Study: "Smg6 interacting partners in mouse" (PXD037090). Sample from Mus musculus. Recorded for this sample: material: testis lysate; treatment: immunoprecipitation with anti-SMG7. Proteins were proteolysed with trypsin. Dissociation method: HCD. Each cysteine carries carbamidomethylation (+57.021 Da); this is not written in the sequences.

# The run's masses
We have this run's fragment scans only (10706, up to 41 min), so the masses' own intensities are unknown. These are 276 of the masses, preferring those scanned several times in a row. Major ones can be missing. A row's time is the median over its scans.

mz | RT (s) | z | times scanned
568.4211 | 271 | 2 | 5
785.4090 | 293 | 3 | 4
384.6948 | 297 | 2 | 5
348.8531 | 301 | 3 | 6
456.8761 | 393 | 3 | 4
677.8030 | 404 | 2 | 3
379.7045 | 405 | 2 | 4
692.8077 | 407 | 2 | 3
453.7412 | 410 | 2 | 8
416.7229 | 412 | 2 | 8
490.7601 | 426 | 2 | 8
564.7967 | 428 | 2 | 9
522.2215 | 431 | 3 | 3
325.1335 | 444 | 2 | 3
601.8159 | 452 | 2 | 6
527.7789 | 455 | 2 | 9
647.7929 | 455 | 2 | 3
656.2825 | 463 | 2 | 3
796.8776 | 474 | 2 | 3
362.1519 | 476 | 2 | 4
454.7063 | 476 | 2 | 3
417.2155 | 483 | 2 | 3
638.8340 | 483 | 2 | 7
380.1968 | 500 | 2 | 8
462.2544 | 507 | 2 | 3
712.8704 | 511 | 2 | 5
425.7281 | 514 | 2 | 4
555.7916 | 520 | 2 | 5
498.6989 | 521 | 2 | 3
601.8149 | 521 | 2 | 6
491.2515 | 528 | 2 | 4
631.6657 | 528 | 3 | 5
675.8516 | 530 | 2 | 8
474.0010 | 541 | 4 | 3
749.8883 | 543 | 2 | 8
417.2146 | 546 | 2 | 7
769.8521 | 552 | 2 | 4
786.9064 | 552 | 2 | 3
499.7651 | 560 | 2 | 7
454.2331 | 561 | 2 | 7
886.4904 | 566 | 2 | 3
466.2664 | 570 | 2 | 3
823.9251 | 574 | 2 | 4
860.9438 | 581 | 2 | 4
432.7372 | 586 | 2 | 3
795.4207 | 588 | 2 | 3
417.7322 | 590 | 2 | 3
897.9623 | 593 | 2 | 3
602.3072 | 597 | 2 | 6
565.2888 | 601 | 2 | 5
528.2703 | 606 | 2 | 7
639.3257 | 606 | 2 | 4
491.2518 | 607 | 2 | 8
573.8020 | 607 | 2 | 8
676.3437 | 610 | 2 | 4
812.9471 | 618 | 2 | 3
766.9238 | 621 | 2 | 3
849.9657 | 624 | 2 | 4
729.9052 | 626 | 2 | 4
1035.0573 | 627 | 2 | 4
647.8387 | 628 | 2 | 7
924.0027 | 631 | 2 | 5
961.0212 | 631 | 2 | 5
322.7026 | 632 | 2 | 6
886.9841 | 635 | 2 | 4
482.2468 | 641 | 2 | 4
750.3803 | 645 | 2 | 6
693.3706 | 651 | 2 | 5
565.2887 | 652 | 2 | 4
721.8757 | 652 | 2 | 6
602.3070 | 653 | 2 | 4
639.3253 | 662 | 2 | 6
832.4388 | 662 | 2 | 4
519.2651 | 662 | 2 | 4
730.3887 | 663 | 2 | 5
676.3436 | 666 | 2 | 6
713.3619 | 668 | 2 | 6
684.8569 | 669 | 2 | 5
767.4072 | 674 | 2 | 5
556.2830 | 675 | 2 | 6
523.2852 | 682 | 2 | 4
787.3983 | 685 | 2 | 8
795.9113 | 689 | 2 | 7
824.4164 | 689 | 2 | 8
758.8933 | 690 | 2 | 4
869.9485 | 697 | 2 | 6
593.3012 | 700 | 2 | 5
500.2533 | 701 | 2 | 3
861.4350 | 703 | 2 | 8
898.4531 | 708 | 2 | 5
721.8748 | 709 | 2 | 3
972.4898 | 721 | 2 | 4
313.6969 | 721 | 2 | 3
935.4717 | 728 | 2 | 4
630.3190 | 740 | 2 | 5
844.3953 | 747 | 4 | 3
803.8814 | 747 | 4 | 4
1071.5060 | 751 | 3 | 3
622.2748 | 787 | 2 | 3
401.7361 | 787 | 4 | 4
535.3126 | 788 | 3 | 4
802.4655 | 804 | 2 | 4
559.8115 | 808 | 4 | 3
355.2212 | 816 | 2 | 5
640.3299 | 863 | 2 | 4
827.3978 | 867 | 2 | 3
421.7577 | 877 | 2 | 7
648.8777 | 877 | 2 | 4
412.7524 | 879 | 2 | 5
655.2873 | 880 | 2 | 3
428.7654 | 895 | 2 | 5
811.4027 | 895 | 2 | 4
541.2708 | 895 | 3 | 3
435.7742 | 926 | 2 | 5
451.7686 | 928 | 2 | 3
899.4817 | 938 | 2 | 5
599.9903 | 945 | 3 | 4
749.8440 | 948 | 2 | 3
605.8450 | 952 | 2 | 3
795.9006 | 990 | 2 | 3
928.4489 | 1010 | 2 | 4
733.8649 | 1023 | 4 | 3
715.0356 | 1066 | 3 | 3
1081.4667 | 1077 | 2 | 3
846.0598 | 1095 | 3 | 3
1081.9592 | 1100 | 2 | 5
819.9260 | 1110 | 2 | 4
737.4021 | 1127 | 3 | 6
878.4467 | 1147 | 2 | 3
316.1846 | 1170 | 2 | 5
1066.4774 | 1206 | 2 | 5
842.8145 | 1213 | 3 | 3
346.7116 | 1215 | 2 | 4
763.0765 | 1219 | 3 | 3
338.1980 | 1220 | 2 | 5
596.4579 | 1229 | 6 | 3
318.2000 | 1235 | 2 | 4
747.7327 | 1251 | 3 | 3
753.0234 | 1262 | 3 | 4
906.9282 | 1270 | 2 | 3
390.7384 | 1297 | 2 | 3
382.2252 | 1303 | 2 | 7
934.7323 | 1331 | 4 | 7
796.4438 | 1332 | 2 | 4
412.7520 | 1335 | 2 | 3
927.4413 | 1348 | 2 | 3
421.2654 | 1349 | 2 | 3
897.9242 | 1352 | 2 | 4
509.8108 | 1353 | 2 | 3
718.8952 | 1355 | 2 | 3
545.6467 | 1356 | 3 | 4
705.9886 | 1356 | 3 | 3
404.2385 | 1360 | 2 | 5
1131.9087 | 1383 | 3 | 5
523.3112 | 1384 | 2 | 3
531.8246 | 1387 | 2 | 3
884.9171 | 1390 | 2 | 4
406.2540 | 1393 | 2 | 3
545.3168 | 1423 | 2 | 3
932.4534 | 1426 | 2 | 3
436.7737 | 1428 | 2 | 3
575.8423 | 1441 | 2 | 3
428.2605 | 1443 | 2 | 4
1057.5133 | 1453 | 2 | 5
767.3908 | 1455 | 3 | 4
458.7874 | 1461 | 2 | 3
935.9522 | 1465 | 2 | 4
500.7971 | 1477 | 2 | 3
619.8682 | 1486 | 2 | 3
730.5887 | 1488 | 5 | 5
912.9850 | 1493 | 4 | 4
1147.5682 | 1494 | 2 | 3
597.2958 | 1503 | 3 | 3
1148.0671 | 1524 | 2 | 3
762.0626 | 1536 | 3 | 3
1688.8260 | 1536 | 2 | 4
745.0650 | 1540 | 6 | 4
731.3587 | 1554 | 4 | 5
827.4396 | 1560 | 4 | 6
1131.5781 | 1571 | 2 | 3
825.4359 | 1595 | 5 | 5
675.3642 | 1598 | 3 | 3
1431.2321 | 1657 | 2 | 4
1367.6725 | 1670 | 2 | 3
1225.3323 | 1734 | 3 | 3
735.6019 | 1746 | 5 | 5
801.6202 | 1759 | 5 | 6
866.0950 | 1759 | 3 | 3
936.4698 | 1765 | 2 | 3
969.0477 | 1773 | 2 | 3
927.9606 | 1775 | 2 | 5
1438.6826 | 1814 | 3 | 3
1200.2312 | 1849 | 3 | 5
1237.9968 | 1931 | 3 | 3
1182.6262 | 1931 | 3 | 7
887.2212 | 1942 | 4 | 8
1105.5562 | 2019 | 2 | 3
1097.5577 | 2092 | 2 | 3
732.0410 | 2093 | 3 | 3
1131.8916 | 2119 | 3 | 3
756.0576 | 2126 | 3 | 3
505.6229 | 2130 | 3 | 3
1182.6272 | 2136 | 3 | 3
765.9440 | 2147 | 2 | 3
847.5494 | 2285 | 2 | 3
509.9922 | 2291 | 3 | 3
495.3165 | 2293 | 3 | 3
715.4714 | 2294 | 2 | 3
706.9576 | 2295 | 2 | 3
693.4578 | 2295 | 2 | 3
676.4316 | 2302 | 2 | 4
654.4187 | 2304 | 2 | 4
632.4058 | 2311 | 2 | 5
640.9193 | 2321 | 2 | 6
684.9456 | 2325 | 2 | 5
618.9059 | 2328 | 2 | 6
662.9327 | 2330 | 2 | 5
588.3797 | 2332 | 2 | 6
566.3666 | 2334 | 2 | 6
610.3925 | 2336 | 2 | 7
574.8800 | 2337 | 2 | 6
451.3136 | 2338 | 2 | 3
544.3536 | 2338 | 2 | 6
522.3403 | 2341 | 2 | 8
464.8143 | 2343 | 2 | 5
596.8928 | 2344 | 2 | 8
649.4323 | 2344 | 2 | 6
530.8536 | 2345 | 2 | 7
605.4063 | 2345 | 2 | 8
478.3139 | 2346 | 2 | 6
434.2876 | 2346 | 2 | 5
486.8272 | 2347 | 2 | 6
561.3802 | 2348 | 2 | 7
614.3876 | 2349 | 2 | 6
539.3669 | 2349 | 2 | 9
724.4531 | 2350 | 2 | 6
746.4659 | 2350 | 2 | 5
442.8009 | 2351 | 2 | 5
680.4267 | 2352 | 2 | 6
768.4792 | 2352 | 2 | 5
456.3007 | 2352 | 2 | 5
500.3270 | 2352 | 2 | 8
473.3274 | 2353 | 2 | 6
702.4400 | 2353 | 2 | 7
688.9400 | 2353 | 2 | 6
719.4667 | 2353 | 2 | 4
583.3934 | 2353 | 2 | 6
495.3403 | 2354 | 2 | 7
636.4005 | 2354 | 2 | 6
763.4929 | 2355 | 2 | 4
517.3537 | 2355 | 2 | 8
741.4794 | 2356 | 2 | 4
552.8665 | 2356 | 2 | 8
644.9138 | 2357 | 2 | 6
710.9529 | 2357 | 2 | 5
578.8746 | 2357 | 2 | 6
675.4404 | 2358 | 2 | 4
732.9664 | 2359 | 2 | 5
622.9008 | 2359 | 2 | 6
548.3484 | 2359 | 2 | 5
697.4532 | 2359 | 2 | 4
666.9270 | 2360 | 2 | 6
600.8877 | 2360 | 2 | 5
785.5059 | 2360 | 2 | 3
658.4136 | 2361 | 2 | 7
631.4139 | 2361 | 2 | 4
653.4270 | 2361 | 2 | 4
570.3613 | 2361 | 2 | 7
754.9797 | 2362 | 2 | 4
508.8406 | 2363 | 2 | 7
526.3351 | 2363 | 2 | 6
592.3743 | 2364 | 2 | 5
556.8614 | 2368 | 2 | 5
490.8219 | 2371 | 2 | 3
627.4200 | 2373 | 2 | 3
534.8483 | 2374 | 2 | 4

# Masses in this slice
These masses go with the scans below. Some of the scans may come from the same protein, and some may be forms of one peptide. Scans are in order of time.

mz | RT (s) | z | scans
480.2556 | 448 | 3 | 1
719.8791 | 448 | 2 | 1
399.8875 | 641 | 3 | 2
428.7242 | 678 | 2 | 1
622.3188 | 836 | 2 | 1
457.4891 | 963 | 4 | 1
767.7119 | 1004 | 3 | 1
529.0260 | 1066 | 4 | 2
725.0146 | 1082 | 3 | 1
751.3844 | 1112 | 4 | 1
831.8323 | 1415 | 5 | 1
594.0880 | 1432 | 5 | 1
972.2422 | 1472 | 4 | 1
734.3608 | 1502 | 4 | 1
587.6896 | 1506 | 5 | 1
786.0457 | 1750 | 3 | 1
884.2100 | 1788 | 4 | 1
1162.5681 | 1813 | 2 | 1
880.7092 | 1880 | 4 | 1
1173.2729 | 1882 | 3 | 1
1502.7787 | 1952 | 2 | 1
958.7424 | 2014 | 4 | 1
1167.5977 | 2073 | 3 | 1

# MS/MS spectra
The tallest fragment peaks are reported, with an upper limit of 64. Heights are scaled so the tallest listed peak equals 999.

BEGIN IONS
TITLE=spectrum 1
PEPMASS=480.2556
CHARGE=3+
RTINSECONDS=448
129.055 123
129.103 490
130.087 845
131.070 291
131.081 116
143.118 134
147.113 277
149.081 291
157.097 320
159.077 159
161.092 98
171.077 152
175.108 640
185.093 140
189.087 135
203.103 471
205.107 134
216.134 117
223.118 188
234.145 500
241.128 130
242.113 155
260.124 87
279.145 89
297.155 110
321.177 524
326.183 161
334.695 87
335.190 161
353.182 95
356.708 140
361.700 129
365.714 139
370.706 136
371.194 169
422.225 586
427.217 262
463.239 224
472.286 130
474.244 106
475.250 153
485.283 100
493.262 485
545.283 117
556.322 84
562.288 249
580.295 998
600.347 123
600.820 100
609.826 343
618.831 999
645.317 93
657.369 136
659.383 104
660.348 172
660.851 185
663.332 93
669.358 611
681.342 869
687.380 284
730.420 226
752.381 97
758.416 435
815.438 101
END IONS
Peak assignments:
147.113 → y(1) +K
234.145 → y(2) +S
321.177 → y(3) +S
161.092 → y(3)^2
422.225 → y(4) +T
493.262 → y(5) +A
580.295 → y(6) +S
681.342 → y(7) +T
752.381 → y(8) +A
562.288 → y(11)^2 +RQS
618.831 → y(12)^2 +L
669.358 → y(13)^2 +T
203.103 → b(2) +TT
472.286 → b(4) +LR
600.347 → b(5) +Q
687.380 → b(6) +S
758.416 → b(7) +A
129.103 → y(1)-18
130.087 → y(1)-17
216.134 → y(2)-18
475.250 → y(5)-18
663.332 → y(7)-18
609.826 → y(12)-18^2
660.348 → y(13)-18^2
185.093 → b(2)-18
335.190 → b(6)-18^2
370.706 → b(7)-18^2
371.194 → b(7)-17^2
175.108 → a(2)
659.383 → a(6)
730.420 → a(7)
131.081 → int(SA-28)
159.077 → int(SA)
171.077 → int(TS-18)
189.087 → int(TS)
242.113 → int(SAT-18)
260.124 → int(SAT)
485.283 → int(LRQS)
660.851 → y(13)-18^2+i
Putative peptide: TTLRQSATSATSSK (prob. 99%)
Source protein: Inositol 1,4,5-trisphosphate-gated calcium channel ITPR2 (Itpr2, Q9Z329)

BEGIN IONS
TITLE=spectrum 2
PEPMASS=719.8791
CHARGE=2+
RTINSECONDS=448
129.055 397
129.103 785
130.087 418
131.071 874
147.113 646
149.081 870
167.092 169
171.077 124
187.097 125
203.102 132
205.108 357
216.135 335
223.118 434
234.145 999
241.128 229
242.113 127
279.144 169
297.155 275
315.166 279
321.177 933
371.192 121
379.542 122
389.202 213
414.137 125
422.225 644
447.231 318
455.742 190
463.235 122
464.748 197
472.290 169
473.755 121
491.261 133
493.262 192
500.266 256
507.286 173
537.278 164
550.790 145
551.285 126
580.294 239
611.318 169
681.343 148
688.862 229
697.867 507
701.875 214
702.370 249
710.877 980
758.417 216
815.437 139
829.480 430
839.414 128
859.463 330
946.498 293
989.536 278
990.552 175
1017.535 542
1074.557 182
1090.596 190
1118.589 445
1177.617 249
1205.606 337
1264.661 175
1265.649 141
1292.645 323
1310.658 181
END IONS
Same neutral mass as scan 1, at another charge and at about the same time. Recurring here: that scan's b(7), y(1), y(2), y(3), y(4), y(5), y(6) and y(7).
Peak assignments:
147.113 → y(1) +K
234.145 → y(2) +S
321.177 → y(3) +S
422.225 → y(4) +T
493.262 → y(5) +A
580.294 → y(6) +S
681.343 → y(7) +T
839.414 → y(9) +SA
203.102 → b(2) +TT
472.290 → b(4) +LR
758.417 → b(7) +QSA
859.463 → b(8) +T
946.498 → b(9) +S
473.755 → b(9)^2
1017.535 → b(10) +A
1118.589 → b(11) +T
1205.606 → b(12) +S
1292.645 → b(13) +S
129.103 → y(1)-18
130.087 → y(1)-17
216.135 → y(2)-18
464.748 → b(9)-18^2
500.266 → b(10)-18^2
550.790 → b(11)-18^2
551.285 → b(11)-17^2
989.536 → a(10)
1177.617 → a(12)
710.877 → precursor-18^2
Putative peptide: TTLRQSATSATSSK (prob. 99%)
Source protein: Inositol 1,4,5-trisphosphate-gated calcium channel ITPR2 (Itpr2, Q9Z329)

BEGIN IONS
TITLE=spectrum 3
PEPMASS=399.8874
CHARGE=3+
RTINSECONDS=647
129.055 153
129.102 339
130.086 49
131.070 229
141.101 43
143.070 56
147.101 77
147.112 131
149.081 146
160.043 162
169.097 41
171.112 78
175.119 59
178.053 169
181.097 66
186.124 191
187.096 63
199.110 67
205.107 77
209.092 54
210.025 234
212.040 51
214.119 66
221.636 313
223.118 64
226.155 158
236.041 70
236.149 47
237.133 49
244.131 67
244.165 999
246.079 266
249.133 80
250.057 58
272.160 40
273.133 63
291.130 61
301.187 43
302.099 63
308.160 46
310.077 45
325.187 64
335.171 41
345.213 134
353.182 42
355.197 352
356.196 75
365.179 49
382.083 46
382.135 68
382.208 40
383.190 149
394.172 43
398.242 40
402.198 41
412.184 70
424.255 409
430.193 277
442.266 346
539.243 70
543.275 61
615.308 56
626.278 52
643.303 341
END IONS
Peak assignments:
147.112 → y(1) +K
244.165 → y(2) +P
345.213 → y(3) +T
442.266 → y(4) +P
221.636 → y(4)^2
214.119 → b(2) +NV
643.303 → b(6)
129.102 → y(1)-18
130.086 → y(1)-17
226.155 → y(2)-18
424.255 → y(4)-18
325.187 → b(3)-17
626.278 → b(6)-17
186.124 → a(2)
615.308 → a(6)
302.099 → int(DGE)
430.193 → int(KDGE)
Putative peptide: NVKDGEIPTPK (prob. 99%)
Source protein: Inositol 1,4,5-trisphosphate-gated calcium channel ITPR2 (Itpr2, Q9Z329)

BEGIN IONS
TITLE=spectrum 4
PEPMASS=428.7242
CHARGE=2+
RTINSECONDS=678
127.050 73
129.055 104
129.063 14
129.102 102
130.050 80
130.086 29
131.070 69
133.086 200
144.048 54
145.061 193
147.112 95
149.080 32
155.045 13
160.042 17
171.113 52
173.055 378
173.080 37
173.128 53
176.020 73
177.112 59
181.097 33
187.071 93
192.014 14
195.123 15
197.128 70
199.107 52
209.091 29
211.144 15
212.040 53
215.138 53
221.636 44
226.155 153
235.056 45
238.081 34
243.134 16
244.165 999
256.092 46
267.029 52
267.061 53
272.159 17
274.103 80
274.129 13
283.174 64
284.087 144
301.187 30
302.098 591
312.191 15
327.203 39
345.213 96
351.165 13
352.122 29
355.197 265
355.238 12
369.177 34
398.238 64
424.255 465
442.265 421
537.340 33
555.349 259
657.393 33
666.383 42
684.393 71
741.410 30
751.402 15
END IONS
Against scan 3, this peptide measures about 341.21 Da lighter. Recurring here: scan 3's y(1), y(2), y(3), y(4) and y(4)^2. Shifted by that mass: that scan's b(6) to 302.098 (b(3) here).
Peak assignments:
147.112 → y(1) +K
244.165 → y(2) +P
345.213 → y(3) +T
442.265 → y(4) +P
221.636 → y(4)^2
555.349 → y(5) +I
684.393 → y(6) +E
741.410 → y(7) +G
173.055 → b(2) +DG
302.098 → b(3) +E
129.102 → y(1)-18
130.086 → y(1)-17
226.155 → y(2)-18
327.203 → y(3)-18
424.255 → y(4)-18
537.340 → y(5)-18
666.383 → y(6)-18
155.045 → b(2)-18
284.087 → b(3)-18
145.061 → a(2)
274.103 → a(3)
171.113 → int(PT-28)
181.097 → int(PT-18)
187.071 → int(GE)
199.107 → int(PT)
211.144 → int(IP)
215.138 → int(EI-28)
243.134 → int(EI)
312.191 → int(IPT)
Putative peptide: DGEIPTPK (prob. 99%)
Source protein: Inositol 1,4,5-trisphosphate-gated calcium channel ITPR2 (Itpr2, Q9Z329)

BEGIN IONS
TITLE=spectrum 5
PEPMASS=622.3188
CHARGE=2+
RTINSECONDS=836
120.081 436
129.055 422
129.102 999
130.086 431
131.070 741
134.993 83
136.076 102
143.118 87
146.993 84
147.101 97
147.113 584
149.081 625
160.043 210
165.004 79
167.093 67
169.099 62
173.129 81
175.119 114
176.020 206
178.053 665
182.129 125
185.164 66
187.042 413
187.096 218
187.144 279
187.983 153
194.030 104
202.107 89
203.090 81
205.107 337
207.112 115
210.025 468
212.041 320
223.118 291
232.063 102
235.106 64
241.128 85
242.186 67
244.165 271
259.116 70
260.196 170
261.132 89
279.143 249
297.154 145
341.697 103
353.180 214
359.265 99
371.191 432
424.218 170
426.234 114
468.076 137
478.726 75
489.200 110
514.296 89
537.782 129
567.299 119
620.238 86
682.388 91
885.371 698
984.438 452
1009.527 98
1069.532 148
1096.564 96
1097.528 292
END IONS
Peak assignments:
147.113 → y(1) +K
260.196 → y(2) +L
359.265 → y(3) +V
1009.527 → y(8)
1096.564 → y(9) +S
235.106 → b(2) +FS
885.371 → b(7)
984.438 → b(8) +V
1097.528 → b(9) +L
129.102 → y(1)-18
130.086 → y(1)-17
242.186 → y(2)-18
207.112 → a(2)
1069.532 → a(9)
120.081 → imm(F)
136.076 → imm(Y)
Putative peptide: FSSYREDVLK (prob. 99%)
Source protein: Inositol 1,4,5-trisphosphate-gated calcium channel ITPR2 (Itpr2, Q9Z329)

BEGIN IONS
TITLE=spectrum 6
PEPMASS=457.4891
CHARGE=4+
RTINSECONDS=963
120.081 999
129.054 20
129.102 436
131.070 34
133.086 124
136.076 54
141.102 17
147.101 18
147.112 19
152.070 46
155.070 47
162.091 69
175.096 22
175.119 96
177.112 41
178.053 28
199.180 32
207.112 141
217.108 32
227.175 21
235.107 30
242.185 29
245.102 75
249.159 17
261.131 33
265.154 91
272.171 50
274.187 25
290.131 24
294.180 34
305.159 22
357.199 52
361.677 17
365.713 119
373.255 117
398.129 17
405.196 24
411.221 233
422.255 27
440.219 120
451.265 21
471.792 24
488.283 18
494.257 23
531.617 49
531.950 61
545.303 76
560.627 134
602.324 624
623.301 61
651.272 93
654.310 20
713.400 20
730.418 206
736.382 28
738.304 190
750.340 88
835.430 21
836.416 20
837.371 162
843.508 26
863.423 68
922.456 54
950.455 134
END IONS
Relative to scan 5, the neutral mass is about 583.30 Da heavier. The peaks in common include scan 5's b(2). Shifted by that mass: scan 5's y(1) to 730.418 (y(7) here), y(2) to 843.508 (y(8) here).
Peak assignments:
175.119 → y(1) +R
274.187 → y(2) +V
373.255 → y(3) +V
488.283 → y(4) +D
545.303 → y(5) +G
602.324 → y(6) +G
730.418 → y(7) +K
365.713 → y(7)^2
843.508 → y(8) +L
422.255 → y(8)^2
471.792 → y(9)^2 +V
531.617 → y(14)^3
560.627 → y(15)^3 +S
235.107 → b(2) +FS
357.199 → y(7)-17^2
207.112 → a(2)
242.185 → int(LK)
120.081 → imm(F)
136.076 → imm(Y)
531.950 → y(14)^3+i
Putative peptide: FSSYREDVLKGGDVVR (prob. 99%)
Source protein: Inositol 1,4,5-trisphosphate-gated calcium channel ITPR2 (Itpr2, Q9Z329)

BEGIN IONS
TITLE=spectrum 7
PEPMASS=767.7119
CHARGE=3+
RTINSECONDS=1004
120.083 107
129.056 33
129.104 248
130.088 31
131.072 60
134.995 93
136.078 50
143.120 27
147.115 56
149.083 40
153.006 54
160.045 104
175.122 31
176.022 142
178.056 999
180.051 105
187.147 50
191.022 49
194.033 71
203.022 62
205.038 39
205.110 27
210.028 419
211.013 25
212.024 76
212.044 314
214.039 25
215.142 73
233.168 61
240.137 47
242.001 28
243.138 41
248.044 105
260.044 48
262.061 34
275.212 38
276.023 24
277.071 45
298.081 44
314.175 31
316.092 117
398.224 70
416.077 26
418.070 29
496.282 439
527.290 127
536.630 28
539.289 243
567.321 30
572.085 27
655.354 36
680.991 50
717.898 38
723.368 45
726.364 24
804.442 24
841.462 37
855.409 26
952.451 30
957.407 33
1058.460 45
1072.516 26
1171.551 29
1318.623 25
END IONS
Peak assignments:
147.115 → y(1) +K
275.212 → y(2) +K
567.321 → y(4) +YE
957.407 → y(7) +CDD
1058.460 → y(8) +T
1171.551 → y(9) +L
1318.623 → y(10) +F
952.451 → y(15)^2
680.991 → y(16)^3 +H
398.224 → b(3) +LFH
726.364 → b(6) +AEQ
855.409 → b(7) +E
129.104 → y(1)-18
130.088 → y(1)-17
233.168 → a(2)
120.083 → imm(F)
136.078 → imm(Y)
Putative peptide: LFHAEQEKFLTCDDYEKK (prob. 90%)
Source protein: Inositol 1,4,5-trisphosphate-gated calcium channel ITPR2 (Itpr2, Q9Z329)

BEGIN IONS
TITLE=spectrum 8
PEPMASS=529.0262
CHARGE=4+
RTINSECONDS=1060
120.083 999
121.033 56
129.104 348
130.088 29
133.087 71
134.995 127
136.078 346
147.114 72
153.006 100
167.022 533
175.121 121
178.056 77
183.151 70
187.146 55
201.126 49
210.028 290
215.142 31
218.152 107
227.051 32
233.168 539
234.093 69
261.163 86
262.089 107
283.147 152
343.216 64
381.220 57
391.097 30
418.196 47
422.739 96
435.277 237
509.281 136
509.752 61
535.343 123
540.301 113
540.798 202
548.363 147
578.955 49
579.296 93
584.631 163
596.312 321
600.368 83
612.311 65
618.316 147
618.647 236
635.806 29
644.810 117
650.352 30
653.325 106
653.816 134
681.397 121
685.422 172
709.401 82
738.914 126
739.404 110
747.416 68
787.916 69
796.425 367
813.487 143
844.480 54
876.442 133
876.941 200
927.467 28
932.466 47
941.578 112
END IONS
Peak assignments:
175.121 → y(1) +R
435.277 → y(3) +FL
548.363 → y(4) +I
685.422 → y(5) +H
343.216 → y(5)^2
813.487 → y(6) +Q
941.578 → y(7) +K
535.343 → y(8)^2 +K
681.397 → y(10)^2 +YE
738.914 → y(11)^2 +D
796.425 → y(12)^2 +D
876.442 → y(13)^2 +C
584.631 → y(13)^3
618.316 → y(14)^3 +T
261.163 → b(2) +FL
787.916 → y(12)-17^2
233.168 → a(2)
187.146 → int(LT-28)
215.142 → int(LT)
234.093 → int(TC-28)
262.089 → int(TC)
391.097 → int(CDD)
120.083 → imm(F)
136.078 → imm(Y)
618.647 → y(14)^3+i
876.941 → y(13)^2+i
Putative peptide: FLTCDDYEKKQHIFLR (prob. 90%)
Source protein: Inositol 1,4,5-trisphosphate-gated calcium channel ITPR2 (Itpr2, Q9Z329)
Probably mixed in: YFKGDHSISVNGPLSGAYAK, 4+, precursor 528.52. Ions: y(1) 147.114, y(2) 218.152, y(3) 381.220, y(5) 509.281, y(6) 596.312, y(7) 709.401

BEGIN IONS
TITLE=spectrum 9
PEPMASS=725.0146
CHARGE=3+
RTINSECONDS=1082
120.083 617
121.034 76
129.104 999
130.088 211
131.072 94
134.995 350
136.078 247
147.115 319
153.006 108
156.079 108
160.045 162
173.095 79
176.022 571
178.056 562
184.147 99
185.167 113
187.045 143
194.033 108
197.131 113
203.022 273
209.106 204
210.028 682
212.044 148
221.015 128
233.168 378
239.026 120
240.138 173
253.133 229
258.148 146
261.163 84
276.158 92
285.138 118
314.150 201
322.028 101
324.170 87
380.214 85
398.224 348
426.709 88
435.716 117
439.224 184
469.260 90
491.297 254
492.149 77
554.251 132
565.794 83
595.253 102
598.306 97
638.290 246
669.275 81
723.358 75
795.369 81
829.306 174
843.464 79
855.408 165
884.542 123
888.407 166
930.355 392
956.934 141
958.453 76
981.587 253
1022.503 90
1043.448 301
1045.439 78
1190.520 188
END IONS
Compared with scan 7, the neutral mass is about 128.09 Da lighter. Shared peaks include scan 7's b(3), b(7) and y(1). Moved by the same mass: that scan's y(4) to 439.224 (y(3) here), y(7) to 829.306 (y(6) here), y(8) to 930.355 (y(7) here), y(9) to 1043.448 (y(8) here), y(10) to 1190.520 (y(9) here).
Peak assignments:
147.115 → y(1) +K
276.158 → y(2) +E
439.224 → y(3) +Y
554.251 → y(4) +D
669.275 → y(5) +D
829.306 → y(6) +C
930.355 → y(7) +T
1043.448 → y(8) +L
1190.520 → y(9) +F
888.407 → y(14)^2
956.934 → y(15)^2 +H
638.290 → y(15)^3
261.163 → b(2) +LF
398.224 → b(3) +H
469.260 → b(4) +A
598.306 → b(5) +E
855.408 → b(7) +QE
565.794 → b(9)^2 +KF
129.104 → y(1)-18
130.088 → y(1)-17
258.148 → y(2)-18
380.214 → b(3)-18
233.168 → a(2)
492.149 → int(TCDD)
120.083 → imm(F)
136.078 → imm(Y)
Putative peptide: LFHAEQEKFLTCDDYEK (prob. 90%)
Source protein: Inositol 1,4,5-trisphosphate-gated calcium channel ITPR2 (Itpr2, Q9Z329)
Probably mixed in: NAQLNIEQDVAPH, 2+, precursor 724.87. Ions: y(1) 156.079, y(2) 253.133, b(3) 314.150, y(3) 324.170, y(7) 795.369, y(9) 1022.503

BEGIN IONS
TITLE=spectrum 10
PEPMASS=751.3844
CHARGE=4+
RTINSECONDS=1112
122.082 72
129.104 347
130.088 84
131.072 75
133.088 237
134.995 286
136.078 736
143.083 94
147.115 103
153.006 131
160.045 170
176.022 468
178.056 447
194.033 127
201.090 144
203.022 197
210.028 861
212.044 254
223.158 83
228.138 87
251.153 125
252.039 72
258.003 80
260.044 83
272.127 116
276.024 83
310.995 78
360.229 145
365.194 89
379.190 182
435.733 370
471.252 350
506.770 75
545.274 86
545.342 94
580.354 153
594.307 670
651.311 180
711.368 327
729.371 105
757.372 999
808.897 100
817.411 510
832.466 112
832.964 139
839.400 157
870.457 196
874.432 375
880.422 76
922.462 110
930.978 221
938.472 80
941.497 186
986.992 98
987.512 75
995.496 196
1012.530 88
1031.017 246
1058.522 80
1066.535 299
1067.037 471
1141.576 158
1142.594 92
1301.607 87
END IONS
Peak assignments:
147.115 → y(1) +K
360.229 → y(3) +NV
545.342 → y(5) +GK
711.368 → y(12)^2
817.411 → y(14)^2 +PD
545.274 → y(14)^3
874.432 → y(15)^2 +N
930.978 → y(16)^2 +L
995.496 → y(17)^2 +E
1031.017 → y(18)^2 +A
1066.535 → y(19)^2 +A
251.153 → b(2) +HL
594.307 → b(6)
757.372 → b(7) +Y
379.190 → b(7)^2
870.457 → b(8) +L
435.733 → b(8)^2
941.497 → b(9) +A
471.252 → b(9)^2
1012.530 → b(10) +A
506.770 → b(10)^2
1141.576 → b(11) +E
129.104 → y(1)-18
130.088 → y(1)-17
808.897 → y(14)-17^2
922.462 → y(16)-17^2
986.992 → y(17)-17^2
223.158 → a(2)
143.083 → int(AA)
201.090 → int(AE)
228.138 → int(LN)
272.127 → int(AAE)
136.078 → imm(Y)
1067.037 → y(19)^2+i
Putative peptide: HLATGNYLAAELNPDYRDAQNEGKNVK at M+1 (prob. 99%)
Source protein: Inositol 1,4,5-trisphosphate-gated calcium channel ITPR2 (Itpr2, Q9Z329)

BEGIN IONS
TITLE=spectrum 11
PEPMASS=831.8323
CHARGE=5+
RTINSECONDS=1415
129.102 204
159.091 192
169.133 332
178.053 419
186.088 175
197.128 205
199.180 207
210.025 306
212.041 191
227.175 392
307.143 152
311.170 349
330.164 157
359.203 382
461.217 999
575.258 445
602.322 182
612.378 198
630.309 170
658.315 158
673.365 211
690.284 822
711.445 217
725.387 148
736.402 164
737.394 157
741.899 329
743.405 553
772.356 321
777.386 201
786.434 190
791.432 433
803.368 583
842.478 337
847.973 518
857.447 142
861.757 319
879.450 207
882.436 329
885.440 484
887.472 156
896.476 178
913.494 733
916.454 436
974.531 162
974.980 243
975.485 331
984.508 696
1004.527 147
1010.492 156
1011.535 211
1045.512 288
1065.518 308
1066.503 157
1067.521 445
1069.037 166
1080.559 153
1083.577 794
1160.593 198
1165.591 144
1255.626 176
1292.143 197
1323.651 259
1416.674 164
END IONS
Peak assignments:
307.143 → y(2) +CK
461.217 → y(4) +PG
575.258 → y(5) +N
690.284 → y(6) +D
803.368 → y(7) +L
916.454 → y(8) +L
1416.674 → y(13)
882.436 → y(16)^2 +PLH
974.980 → y(18)^2 +GQ
1010.492 → y(19)^2 +A
1067.521 → y(20)^2 +N
658.315 → b(6)
772.356 → b(7) +N
885.440 → b(8) +I
984.508 → b(9) +V
1083.577 → b(10) +V
1255.626 → b(12) +GD
741.899 → b(14)^2 +KV
791.432 → b(15)^2 +V
847.973 → b(16)^2 +L
913.494 → b(17)^2 +M
736.402 → b(21)^3
1004.527 → b(29)^3
1080.559 → b(31)^3 +VE
129.102 → y(1)-18
857.447 → a(8)
169.133 → int(PV-28)
186.088 → int(NA)
197.128 → int(PV)
199.180 → int(LL-28)
227.175 → int(LL)
311.170 → int(PVN)
975.485 → y(18)^2+i
Putative peptide: LRSEGDNIVVGDKVVLMPVNAGQPLHASNVELLDNPGCK (prob. 99%)
Source protein: Inositol 1,4,5-trisphosphate-gated calcium channel ITPR2 (Itpr2, Q9Z329)

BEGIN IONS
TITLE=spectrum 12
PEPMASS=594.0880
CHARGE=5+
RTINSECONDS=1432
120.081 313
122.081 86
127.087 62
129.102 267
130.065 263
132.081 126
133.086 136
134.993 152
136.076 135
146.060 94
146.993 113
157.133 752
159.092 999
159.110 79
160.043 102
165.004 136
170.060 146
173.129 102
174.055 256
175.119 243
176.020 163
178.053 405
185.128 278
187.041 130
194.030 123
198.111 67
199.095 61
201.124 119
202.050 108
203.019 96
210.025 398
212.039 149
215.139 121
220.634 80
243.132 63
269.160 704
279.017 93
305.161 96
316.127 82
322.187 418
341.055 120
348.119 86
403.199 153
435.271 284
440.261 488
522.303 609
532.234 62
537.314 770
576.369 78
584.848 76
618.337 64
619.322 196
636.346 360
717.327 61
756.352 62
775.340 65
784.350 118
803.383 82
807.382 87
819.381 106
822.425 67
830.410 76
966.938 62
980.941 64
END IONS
Peak assignments:
175.119 → y(1) +R
322.187 → y(2) +F
435.271 → y(3) +L
522.303 → y(4) +S
636.346 → y(5) +N
822.425 → y(6) +W
803.383 → y(14)^2
185.128 → b(2) +AL
403.199 → b(3) +W[Dioxidation]
305.161 → y(2)-17
618.337 → y(5)-18
619.322 → y(5)-17
756.352 → b(6)-18
157.133 → a(2)
173.129 → int(SL-28)
201.124 → int(SL)
215.139 → int(EI-28)
243.132 → int(EI)
348.119 → int(W[Dioxidation]E)
120.081 → imm(F)
159.092 → imm(W)
Putative peptide: ALW[Dioxidation]EIEVVHHDPCRGGAGQWNSLFR (prob. 40%)
Source protein: Inositol 1,4,5-trisphosphate-gated calcium channel ITPR2 (Itpr2, Q9Z329), if the peptide is right

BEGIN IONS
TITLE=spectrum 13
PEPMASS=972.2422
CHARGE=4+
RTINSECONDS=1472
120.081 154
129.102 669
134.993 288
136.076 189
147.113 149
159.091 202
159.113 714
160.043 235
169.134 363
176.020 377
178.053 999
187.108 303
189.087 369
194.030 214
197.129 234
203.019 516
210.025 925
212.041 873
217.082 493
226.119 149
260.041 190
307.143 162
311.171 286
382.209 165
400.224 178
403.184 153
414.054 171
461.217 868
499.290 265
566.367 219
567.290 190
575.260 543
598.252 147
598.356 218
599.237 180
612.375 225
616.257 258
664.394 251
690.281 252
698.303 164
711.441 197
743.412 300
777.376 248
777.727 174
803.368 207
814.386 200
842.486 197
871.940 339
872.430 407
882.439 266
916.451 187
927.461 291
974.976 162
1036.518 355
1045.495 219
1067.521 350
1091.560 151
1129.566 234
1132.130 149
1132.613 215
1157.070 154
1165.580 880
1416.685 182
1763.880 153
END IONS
Compared with scan 11, this peptide measures about 269.19 Da lighter. Shared peaks include that scan's y(5), y(6), y(7), y(8), y(13), y(16)^2, y(18)^2 and y(20)^2. Shifted by that mass: that scan's b(8) to 616.257 (b(6) here), b(10) to 814.386 (b(8) here).
Peak assignments:
147.113 → y(1) +K
307.143 → y(2) +C
461.217 → y(4) +PG
575.260 → y(5) +N
690.281 → y(6) +D
803.368 → y(7) +L
916.451 → y(8) +L
1045.495 → y(9) +E
1416.685 → y(13)
777.376 → y(14)^2 +H
1763.880 → y(16) +PL
882.439 → y(16)^2
974.976 → y(18)^2 +GQ
1067.521 → y(20)^2 +NA
1165.580 → y(22)^2 +PV
217.082 → b(2) +SE
616.257 → b(6)
814.386 → b(8) +VV
129.102 → y(1)-18
1157.070 → y(22)-17^2
598.252 → b(6)-18
698.303 → b(7)-17
189.087 → a(2)
311.171 → int(PVN)
382.209 → int(PVNA)
567.290 → int(PVNAGQ)
Putative peptide: SEGDNIVVGDKVVLMPVNAGQPLHASNVELLDNPGCK (prob. 90%)
Source protein: Inositol 1,4,5-trisphosphate-gated calcium channel ITPR2 (Itpr2, Q9Z329)

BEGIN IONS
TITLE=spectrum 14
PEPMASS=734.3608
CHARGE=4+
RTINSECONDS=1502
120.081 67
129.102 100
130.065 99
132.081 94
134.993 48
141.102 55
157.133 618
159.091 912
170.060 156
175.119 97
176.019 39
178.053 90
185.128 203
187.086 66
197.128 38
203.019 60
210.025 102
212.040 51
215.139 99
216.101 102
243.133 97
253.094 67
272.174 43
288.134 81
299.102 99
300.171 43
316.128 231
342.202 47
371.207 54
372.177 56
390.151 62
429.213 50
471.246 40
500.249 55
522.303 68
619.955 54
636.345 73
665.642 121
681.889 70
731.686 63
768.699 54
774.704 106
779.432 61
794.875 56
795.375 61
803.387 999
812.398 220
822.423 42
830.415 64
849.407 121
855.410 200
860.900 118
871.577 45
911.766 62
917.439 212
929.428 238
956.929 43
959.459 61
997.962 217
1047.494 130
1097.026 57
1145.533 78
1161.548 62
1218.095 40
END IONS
Peak assignments:
175.119 → y(1) +R
522.303 → y(4) +SLF
636.345 → y(5) +N
822.423 → y(6) +W
803.387 → y(14)^2
860.900 → y(15)^2 +D
929.428 → y(16)^2 +H
619.955 → y(16)^3
997.962 → y(17)^2 +H
665.642 → y(17)^3
1047.494 → y(18)^2 +V
1097.026 → y(19)^2 +V
731.686 → y(19)^3
1161.548 → y(20)^2 +E
774.704 → y(20)^3
1218.095 → y(21)^2 +I
812.398 → y(21)^3
855.410 → y(22)^3 +E
917.439 → y(23)^3 +W
185.128 → b(2) +AL
371.207 → b(3) +W
500.249 → b(4) +E
794.875 → y(14)-17^2
157.133 → a(2)
215.139 → int(EI-28)
243.133 → int(EI)
253.094 → int(HD)
272.174 → int(LW-28)
288.134 → int(WE-28)
300.171 → int(LW)
316.128 → int(WE)
342.202 → int(IEV)
372.177 → int(EIE)
390.151 → int(HHD)
429.213 → int(LWE)
471.246 → int(EIEV)
120.081 → imm(F)
159.091 → imm(W)
795.375 → y(14)-17^2+i
Putative peptide: ALWEIEVVHHDPCRGGAGQWNSLFR (prob. 99%)
Source protein: Inositol 1,4,5-trisphosphate-gated calcium channel ITPR2 (Itpr2, Q9Z329)

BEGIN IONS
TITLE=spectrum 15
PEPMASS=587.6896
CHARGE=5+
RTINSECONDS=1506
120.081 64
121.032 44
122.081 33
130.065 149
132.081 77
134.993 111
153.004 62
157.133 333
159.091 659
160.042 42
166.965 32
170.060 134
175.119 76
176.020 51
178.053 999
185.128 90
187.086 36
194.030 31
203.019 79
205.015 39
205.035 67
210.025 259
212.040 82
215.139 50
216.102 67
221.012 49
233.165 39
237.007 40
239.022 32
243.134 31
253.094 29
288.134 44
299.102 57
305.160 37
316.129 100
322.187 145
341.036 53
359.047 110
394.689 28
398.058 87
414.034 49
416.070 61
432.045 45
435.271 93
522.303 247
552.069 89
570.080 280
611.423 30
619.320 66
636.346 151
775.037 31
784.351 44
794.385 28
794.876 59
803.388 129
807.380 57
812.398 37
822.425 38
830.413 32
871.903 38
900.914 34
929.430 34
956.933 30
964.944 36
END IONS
Same neutral mass as scan 14, in a different charge state and at about the same time. The peaks in common include that scan's b(2), y(1), y(4), y(5), y(6), y(14)^2, y(16)^2 and y(21)^3.
Peak assignments:
175.119 → y(1) +R
322.187 → y(2) +F
435.271 → y(3) +L
522.303 → y(4) +S
636.346 → y(5) +N
822.425 → y(6) +W
803.388 → y(14)^2
929.430 → y(16)^2 +HD
812.398 → y(21)^3
185.128 → b(2) +AL
305.160 → y(2)-17
619.320 → y(5)-17
794.385 → y(14)-18^2
794.876 → y(14)-17^2
157.133 → a(2)
120.081 → imm(F)
159.091 → imm(W)
Putative peptide: ALWEIEVVHHDPCRGGAGQWNSLFR (prob. 90%)
Source protein: Inositol 1,4,5-trisphosphate-gated calcium channel ITPR2 (Itpr2, Q9Z329)

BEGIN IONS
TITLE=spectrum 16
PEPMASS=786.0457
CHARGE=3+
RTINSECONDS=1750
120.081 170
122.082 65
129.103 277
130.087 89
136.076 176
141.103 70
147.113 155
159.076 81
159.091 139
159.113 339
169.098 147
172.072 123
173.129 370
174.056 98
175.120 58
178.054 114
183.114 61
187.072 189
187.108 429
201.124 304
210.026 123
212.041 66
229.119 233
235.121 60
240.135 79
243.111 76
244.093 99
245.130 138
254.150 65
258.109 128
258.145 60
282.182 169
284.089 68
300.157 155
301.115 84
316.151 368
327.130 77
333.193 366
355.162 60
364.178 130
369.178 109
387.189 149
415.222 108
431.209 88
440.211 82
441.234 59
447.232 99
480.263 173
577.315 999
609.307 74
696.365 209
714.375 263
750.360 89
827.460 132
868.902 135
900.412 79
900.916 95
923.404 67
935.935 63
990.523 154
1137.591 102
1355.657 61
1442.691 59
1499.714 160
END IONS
Peak assignments:
147.113 → y(1) +K
333.193 → y(2) +W
480.263 → y(3) +F
577.315 → y(4) +P
714.375 → y(5) +H
827.460 → y(6) +I
990.523 → y(7) +Y
1137.591 → y(8) +F
1355.657 → y(9) +W[Dioxidation]
1442.691 → y(10) +S
1499.714 → y(11) +G
750.360 → y(11)^2
900.412 → y(14)^2 +GNE
935.935 → y(15)^2 +A
187.108 → b(2) +VS
415.222 → b(4) +LD
129.103 → y(1)-18
130.087 → y(1)-17
169.098 → b(2)-18
282.182 → b(3)-18
159.113 → a(2)
159.076 → int(DA-28)
172.072 → int(GN)
173.129 → int(SL-28)
183.114 → int(SL-18)
187.072 → int(DA)
201.124 → int(SL)
229.119 → int(LD)
235.121 → int(HP)
243.111 → int(AGN)
244.093 → int(NE)
245.130 → int(PF)
258.109 → int(DAA)
300.157 → int(LDA)
301.115 → int(GNE)
316.151 → int(SLD)
387.189 → int(SLDA)
431.209 → int(PFW)
120.081 → imm(F)
136.076 → imm(Y)
159.091 → imm(W)
900.916 → y(14)^2+i
Putative peptide: VSLDAAGNEGSW[Dioxidation]FYIHPFWK (prob. 90%)
Source protein: Inositol 1,4,5-trisphosphate-gated calcium channel ITPR2 (Itpr2, Q9Z329)

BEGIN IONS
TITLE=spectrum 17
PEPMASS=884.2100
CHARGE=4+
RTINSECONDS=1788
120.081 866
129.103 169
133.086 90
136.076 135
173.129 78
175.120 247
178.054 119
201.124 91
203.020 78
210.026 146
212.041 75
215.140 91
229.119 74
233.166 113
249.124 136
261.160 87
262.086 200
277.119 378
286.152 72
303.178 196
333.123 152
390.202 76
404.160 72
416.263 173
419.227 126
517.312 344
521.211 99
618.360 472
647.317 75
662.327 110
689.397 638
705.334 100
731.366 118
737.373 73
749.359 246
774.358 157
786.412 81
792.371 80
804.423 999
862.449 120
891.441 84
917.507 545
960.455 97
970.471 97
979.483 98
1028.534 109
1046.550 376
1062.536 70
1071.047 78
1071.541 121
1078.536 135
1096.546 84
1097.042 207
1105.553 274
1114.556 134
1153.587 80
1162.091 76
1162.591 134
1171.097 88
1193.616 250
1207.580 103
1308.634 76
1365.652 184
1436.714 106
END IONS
Peak assignments:
175.120 → y(1) +R
303.178 → y(2) +Q
416.263 → y(3) +L
517.312 → y(4) +T
618.360 → y(5) +T
689.397 → y(6) +A
804.423 → y(7) +D
917.507 → y(8) +L
1046.550 → y(9) +E
1193.616 → y(10) +F
1071.047 → b(20)^2
1114.556 → b(21)^2 +S
1171.097 → b(22)^2 +L
286.152 → y(2)-17
786.412 → y(7)-18
1028.534 → y(9)-18
249.124 → b(5)-17^2
970.471 → b(18)-17^2
1062.536 → b(20)-17^2
1105.553 → b(21)-18^2
1162.091 → b(22)-18^2
1162.591 → b(22)-17^2
173.129 → int(SL-28)
201.124 → int(SL)
215.140 → int(TL)
229.119 → int(DI)
233.166 → int(LF-28)
261.160 → int(LF)
277.119 → int(FE)
390.202 → int(LFE)
419.227 → int(ASLF)
521.211 → int(PHGND)
120.081 → imm(F)
136.076 → imm(Y)
1071.541 → b(20)^2+i
Putative peptide: QAGEKIM[Oxidation]YTLVSVPHGNDIASLFELDATTLQR (prob. 90%)
Source protein: Inositol 1,4,5-trisphosphate-gated calcium channel ITPR2 (Itpr2, Q9Z329)

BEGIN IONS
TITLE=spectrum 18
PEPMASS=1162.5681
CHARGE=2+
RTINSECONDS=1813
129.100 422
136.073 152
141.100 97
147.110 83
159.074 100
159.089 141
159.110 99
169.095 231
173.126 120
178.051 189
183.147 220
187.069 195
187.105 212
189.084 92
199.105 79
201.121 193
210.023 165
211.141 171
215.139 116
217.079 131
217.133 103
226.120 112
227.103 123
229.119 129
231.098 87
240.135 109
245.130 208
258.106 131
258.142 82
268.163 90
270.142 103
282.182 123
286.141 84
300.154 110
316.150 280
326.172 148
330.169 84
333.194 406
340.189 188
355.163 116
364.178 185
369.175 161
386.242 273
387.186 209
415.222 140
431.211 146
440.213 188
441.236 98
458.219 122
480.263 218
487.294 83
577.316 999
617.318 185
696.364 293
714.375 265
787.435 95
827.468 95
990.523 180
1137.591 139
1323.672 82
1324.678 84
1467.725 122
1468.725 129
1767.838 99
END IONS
Compared with scan 16, the neutral mass is about 31.99 Da lighter. The peaks in common include that scan's b(4), y(2), y(3), y(4), y(5), y(7) and y(8). Moved by the same mass: that scan's y(9) to 1323.672, y(11) to 1467.725.
Peak assignments:
333.194 → y(2) +WK
480.263 → y(3) +F
577.316 → y(4) +P
714.375 → y(5) +H
990.523 → y(7) +YI
1137.591 → y(8) +F
1323.672 → y(9) +W
1467.725 → y(11) +GS
1767.838 → y(14) +GNE
415.222 → b(4)
282.182 → b(3)-18
316.150 → int(SLD)
387.186 → int(SLDA)
431.211 → int(PFW)
1324.678 → y(9)+i
1468.725 → y(11)+i
Putative peptide: VSLDAAGNEGSWFYIHPFWK (prob. 99%)
Source protein: Inositol 1,4,5-trisphosphate-gated calcium channel ITPR2 (Itpr2, Q9Z329)

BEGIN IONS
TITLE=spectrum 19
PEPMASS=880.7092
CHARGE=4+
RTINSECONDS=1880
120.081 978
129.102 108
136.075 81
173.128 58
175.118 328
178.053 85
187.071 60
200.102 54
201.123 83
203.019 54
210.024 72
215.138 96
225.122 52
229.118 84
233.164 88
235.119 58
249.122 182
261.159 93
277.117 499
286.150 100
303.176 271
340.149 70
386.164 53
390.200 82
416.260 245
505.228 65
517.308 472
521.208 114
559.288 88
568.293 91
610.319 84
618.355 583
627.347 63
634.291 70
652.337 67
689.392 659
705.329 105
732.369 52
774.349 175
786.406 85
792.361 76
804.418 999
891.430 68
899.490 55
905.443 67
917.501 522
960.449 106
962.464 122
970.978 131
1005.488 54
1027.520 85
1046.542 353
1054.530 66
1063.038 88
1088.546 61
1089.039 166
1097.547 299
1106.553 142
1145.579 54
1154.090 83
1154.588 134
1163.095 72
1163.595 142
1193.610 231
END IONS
Peak assignments:
175.118 → y(1) +R
303.176 → y(2) +Q
416.260 → y(3) +L
517.308 → y(4) +T
618.355 → y(5) +T
689.392 → y(6) +A
804.418 → y(7) +D
917.501 → y(8) +L
1046.542 → y(9) +E
1193.610 → y(10) +F
200.102 → b(2) +QA
386.164 → b(4) +GE
627.347 → b(6) +KI
568.293 → b(10)^2
970.978 → b(18)^2
1027.520 → b(19)^2 +I
1063.038 → b(20)^2 +A
1106.553 → b(21)^2 +S
1163.095 → b(22)^2 +L
286.150 → y(2)-17
786.406 → y(7)-18
899.490 → y(8)-18
249.122 → b(5)-17^2
610.319 → b(6)-17
559.288 → b(10)-18^2
652.337 → b(12)-18^2
962.464 → b(18)-17^2
1054.530 → b(20)-17^2
1097.547 → b(21)-18^2
1154.090 → b(22)-18^2
1154.588 → b(22)-17^2
173.128 → int(SL-28)
187.071 → int(GE)
201.123 → int(SL)
215.138 → int(TL)
229.118 → int(DI)
233.164 → int(LF-28)
235.119 → int(PH)
261.159 → int(LF)
277.117 → int(FE)
390.200 → int(LFE)
505.228 → int(FELD)
521.208 → int(PHGND)
634.291 → int(PHGNDI)
120.081 → imm(F)
136.075 → imm(Y)
1163.595 → b(22)^2+i
Putative peptide: QAGEKIMYTLVSVPHGNDIASLFELDATTLQR at M+2 (prob. 99%)
Source protein: Inositol 1,4,5-trisphosphate-gated calcium channel ITPR2 (Itpr2, Q9Z329)

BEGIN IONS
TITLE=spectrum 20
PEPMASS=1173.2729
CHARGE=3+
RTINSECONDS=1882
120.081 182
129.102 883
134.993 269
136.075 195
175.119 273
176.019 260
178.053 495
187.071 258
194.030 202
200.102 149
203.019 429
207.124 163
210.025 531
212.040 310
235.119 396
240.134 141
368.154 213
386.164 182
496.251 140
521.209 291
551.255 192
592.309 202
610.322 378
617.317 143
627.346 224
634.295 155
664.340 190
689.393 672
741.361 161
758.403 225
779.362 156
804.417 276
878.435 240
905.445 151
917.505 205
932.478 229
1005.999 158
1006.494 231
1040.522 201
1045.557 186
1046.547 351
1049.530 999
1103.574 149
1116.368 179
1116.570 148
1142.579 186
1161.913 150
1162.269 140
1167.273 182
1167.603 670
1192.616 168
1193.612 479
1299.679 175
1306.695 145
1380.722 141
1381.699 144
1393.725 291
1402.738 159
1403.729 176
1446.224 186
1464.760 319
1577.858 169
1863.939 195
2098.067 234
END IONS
Against scan 17, this peptide measures about 16.01 Da lighter. The peaks in common include that scan's y(1), y(6), y(7), y(8), y(9) and y(10).
Peak assignments:
175.119 → y(1) +R
689.393 → y(6)
804.417 → y(7) +D
917.505 → y(8) +L
1046.547 → y(9) +E
1193.612 → y(10) +F
1306.695 → y(11) +L
1393.725 → y(12) +S
1464.760 → y(13) +A
1577.858 → y(14) +I
1863.939 → y(17) +GND
932.478 → y(17)^2
2098.067 → y(19) +PH
1049.530 → y(19)^2
1142.579 → y(21)^2 +SV
1380.722 → y(25)^2
1446.224 → y(26)^2 +M
200.102 → b(2) +QA
386.164 → b(4) +GE
627.346 → b(6) +KI
1040.522 → y(19)-18^2
368.154 → b(4)-18
496.251 → b(5)-18
610.322 → b(6)-17
741.361 → b(7)-17
1402.738 → b(13)-18
1403.729 → b(13)-17
1167.273 → precursor-18^3
1167.603 → precursor-17^3
187.071 → int(GE)
207.124 → int(PH-28)
235.119 → int(PH)
521.209 → int(PHGND)
634.295 → int(PHGNDI)
120.081 → imm(F)
136.075 → imm(Y)
Putative peptide: QAGEKIMYTLVSVPHGNDIASLFELDATTLQR (prob. 99%)
Source protein: Inositol 1,4,5-trisphosphate-gated calcium channel ITPR2 (Itpr2, Q9Z329)

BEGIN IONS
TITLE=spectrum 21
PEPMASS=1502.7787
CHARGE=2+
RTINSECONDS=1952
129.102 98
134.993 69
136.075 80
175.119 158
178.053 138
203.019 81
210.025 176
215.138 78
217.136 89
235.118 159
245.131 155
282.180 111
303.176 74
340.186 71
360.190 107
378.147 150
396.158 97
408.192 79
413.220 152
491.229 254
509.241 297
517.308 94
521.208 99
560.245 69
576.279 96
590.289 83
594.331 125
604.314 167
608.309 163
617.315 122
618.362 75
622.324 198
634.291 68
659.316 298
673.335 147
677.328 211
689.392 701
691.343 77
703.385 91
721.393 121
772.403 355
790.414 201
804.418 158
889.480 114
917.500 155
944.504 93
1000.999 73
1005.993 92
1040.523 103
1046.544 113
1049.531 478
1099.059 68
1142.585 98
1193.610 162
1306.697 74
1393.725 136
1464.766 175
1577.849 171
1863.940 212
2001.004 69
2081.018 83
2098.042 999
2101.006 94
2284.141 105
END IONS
Relative to scan 20, the neutral mass is about 513.25 Da lighter. Recurring here: that scan's y(11), y(12), y(13), y(14), y(17), y(19), y(19)^2 and y(21)^2.
Peak assignments:
175.119 → y(1) +R
303.176 → y(2) +Q
517.308 → y(4) +TL
618.362 → y(5) +T
689.392 → y(6) +A
804.418 → y(7) +D
917.500 → y(8) +L
1046.544 → y(9) +E
1193.610 → y(10) +F
1306.697 → y(11) +L
1393.725 → y(12) +S
1464.766 → y(13) +A
1577.849 → y(14) +I
1863.940 → y(17) +GND
2001.004 → y(18) +H
1000.999 → y(18)^2
2098.042 → y(19) +P
1049.531 → y(19)^2
1099.059 → y(20)^2 +V
2284.141 → y(21) +S
1142.585 → y(21)^2
245.131 → b(2) +IM
408.192 → b(3) +Y
509.241 → b(4) +T
622.324 → b(5) +L
721.393 → b(6) +V
2081.018 → y(19)-17
1040.523 → y(19)-18^2
491.229 → b(4)-18
604.314 → b(5)-18
703.385 → b(6)-18
790.414 → b(7)-18
889.480 → b(8)-18
217.136 → a(2)
594.331 → a(5)
215.138 → int(TL)
235.118 → int(PH)
378.147 → int(MYT-18)
396.158 → int(MYT)
521.208 → int(PHGND)
634.291 → int(PHGNDI)
136.075 → imm(Y)
Putative peptide: IMYTLVSVPHGNDIASLFELDATTLQR (prob. 99%)
Source protein: Inositol 1,4,5-trisphosphate-gated calcium channel ITPR2 (Itpr2, Q9Z329)

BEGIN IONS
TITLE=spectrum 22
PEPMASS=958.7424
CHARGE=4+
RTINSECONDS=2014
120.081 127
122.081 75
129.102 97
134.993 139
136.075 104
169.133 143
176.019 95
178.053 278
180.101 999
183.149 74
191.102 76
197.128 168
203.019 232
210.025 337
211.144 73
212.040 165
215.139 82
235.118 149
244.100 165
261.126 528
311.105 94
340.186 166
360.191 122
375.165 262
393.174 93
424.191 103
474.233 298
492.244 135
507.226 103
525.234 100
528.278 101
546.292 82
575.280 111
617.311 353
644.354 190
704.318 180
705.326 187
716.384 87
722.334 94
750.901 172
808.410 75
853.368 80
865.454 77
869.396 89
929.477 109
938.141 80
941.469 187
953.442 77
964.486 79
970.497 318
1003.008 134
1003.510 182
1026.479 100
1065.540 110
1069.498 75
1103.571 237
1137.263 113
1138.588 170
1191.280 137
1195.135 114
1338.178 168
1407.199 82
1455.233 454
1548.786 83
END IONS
Peak assignments:
644.354 → y(5)
750.901 → y(13)^2
808.410 → y(14)^2 +D
929.477 → y(16)^2 +EL
1003.008 → y(17)^2 +F
1138.588 → y(20)^2 +ASL
1195.135 → y(21)^2 +I
1338.178 → y(24)^2 +GND
938.141 → y(25)^3 +H
1455.233 → y(26)^2 +P
970.497 → y(26)^3
1003.510 → y(27)^3 +V
1065.540 → y(29)^3 +VS
1191.280 → y(32)^3 +YTL
261.126 → b(2) +IM[Oxidation]
424.191 → b(3) +Y
525.234 → b(4) +T
197.128 → b(2)-64
360.191 → b(3)-64
507.226 → b(4)-18
120.081 → imm(F)
136.075 → imm(Y)
Putative peptide: IM[Oxidation]YTLVSVPHGNDIASLFELDATTLQRADCLVPR (prob. 90%)
Source protein: Inositol 1,4,5-trisphosphate-gated calcium channel ITPR2 (Itpr2, Q9Z329)

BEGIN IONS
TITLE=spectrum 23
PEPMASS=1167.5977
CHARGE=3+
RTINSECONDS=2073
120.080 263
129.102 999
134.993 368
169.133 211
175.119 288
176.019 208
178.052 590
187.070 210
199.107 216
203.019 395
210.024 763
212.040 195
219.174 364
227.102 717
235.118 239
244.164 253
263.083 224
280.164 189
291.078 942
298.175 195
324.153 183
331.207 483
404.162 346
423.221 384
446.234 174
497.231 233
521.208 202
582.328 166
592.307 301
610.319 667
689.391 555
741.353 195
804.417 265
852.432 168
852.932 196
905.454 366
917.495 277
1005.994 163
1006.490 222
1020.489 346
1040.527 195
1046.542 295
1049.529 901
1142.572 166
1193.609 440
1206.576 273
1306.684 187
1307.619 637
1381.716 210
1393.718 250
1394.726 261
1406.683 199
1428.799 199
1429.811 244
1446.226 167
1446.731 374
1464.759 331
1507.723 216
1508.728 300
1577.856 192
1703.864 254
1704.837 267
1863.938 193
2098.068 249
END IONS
Compared with scan 20, the neutral mass is about 17.03 Da lighter. The peaks in common include scan 20's y(12), y(13), y(14), y(17), y(19), y(19)^2, y(21)^2 and y(26)^2. Moved by the same mass: that scan's b(6) to 610.319.
Peak assignments:
175.119 → y(1) +R
689.391 → y(6)
804.417 → y(7) +D
917.495 → y(8) +L
1046.542 → y(9) +E
1193.609 → y(10) +F
1306.684 → y(11) +L
1393.718 → y(12) +S
1464.759 → y(13) +A
1577.856 → y(14) +I
1863.938 → y(17) +GND
2098.068 → y(19) +PH
1049.529 → y(19)^2
1142.572 → y(21)^2 +SV
1446.226 → y(26)^2
497.231 → b(5)
610.319 → b(6) +I
741.353 → b(7) +M
1406.683 → b(26)^2
1446.731 → y(13)-18
1040.527 → y(19)-18^2
592.307 → b(6)-18
521.208 → int(PHGND)
120.080 → imm(F)
1394.726 → y(12)+i
Putative peptide: [Gln->pyro-Glu]-QAGEKIMYTLVSVPHGNDIASLFELDATTLQR (prob. 99%)
Source protein: Inositol 1,4,5-trisphosphate-gated calcium channel ITPR2 (Itpr2, Q9Z329)

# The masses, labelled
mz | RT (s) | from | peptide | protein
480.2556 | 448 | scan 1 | TTLRQSATSATSSK | Itpr2
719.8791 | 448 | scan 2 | TTLRQSATSATSSK | Itpr2
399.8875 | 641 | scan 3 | NVKDGEIPTPK | Itpr2
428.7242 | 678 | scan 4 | DGEIPTPK | Itpr2
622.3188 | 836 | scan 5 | FSSYREDVLK | Itpr2
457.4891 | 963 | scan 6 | FSSYREDVLKGGDVVR | Itpr2
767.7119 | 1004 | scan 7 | LFHAEQEKFLTCDDYEKK | Itpr2
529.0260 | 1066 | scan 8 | FLTCDDYEKKQHIFLR | Itpr2
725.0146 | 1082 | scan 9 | LFHAEQEKFLTCDDYEK | Itpr2
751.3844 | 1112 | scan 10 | HLATGNYLAAELNPDYRDAQNEGKNVK at M+1 | Itpr2
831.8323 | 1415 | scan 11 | LRSEGDNIVVGDKVVLMPVNAGQPLHASNVELLDNPGCK | Itpr2
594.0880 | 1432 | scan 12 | ALW[Dioxidation]EIEVVHHDPCRGGAGQWNSLFR (only a guess) | Itpr2, if the peptide is right
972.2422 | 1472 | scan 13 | SEGDNIVVGDKVVLMPVNAGQPLHASNVELLDNPGCK | Itpr2
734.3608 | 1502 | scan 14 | ALWEIEVVHHDPCRGGAGQWNSLFR | Itpr2
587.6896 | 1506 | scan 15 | ALWEIEVVHHDPCRGGAGQWNSLFR | Itpr2
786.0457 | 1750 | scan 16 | VSLDAAGNEGSW[Dioxidation]FYIHPFWK | Itpr2
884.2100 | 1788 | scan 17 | QAGEKIM[Oxidation]YTLVSVPHGNDIASLFELDATTLQR | Itpr2
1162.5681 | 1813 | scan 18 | VSLDAAGNEGSWFYIHPFWK | Itpr2
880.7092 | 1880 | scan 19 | QAGEKIMYTLVSVPHGNDIASLFELDATTLQR at M+2 | Itpr2
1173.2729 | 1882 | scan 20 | QAGEKIMYTLVSVPHGNDIASLFELDATTLQR | Itpr2
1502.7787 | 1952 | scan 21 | IMYTLVSVPHGNDIASLFELDATTLQR | Itpr2
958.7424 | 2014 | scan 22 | IM[Oxidation]YTLVSVPHGNDIASLFELDATTLQRADCLVPR | Itpr2
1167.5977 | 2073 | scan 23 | [Gln->pyro-Glu]-QAGEKIMYTLVSVPHGNDIASLFELDATTLQR | Itpr2

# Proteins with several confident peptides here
- Scans 1, 2, 3, 4, 5, 6, 7, 8, 9, 10, 11, 13, 14, 15, 16, 17, 18, 19, 20, 21, 22 and 23: 16 peptides of Inositol 1,4,5-trisphosphate-gated calcium channel ITPR2 (Itpr2, Q9Z329). These scans cover residues 149-207, 226-304, 307-341 and 345-383 of its 2701 residues. Scan 12 may belong here too.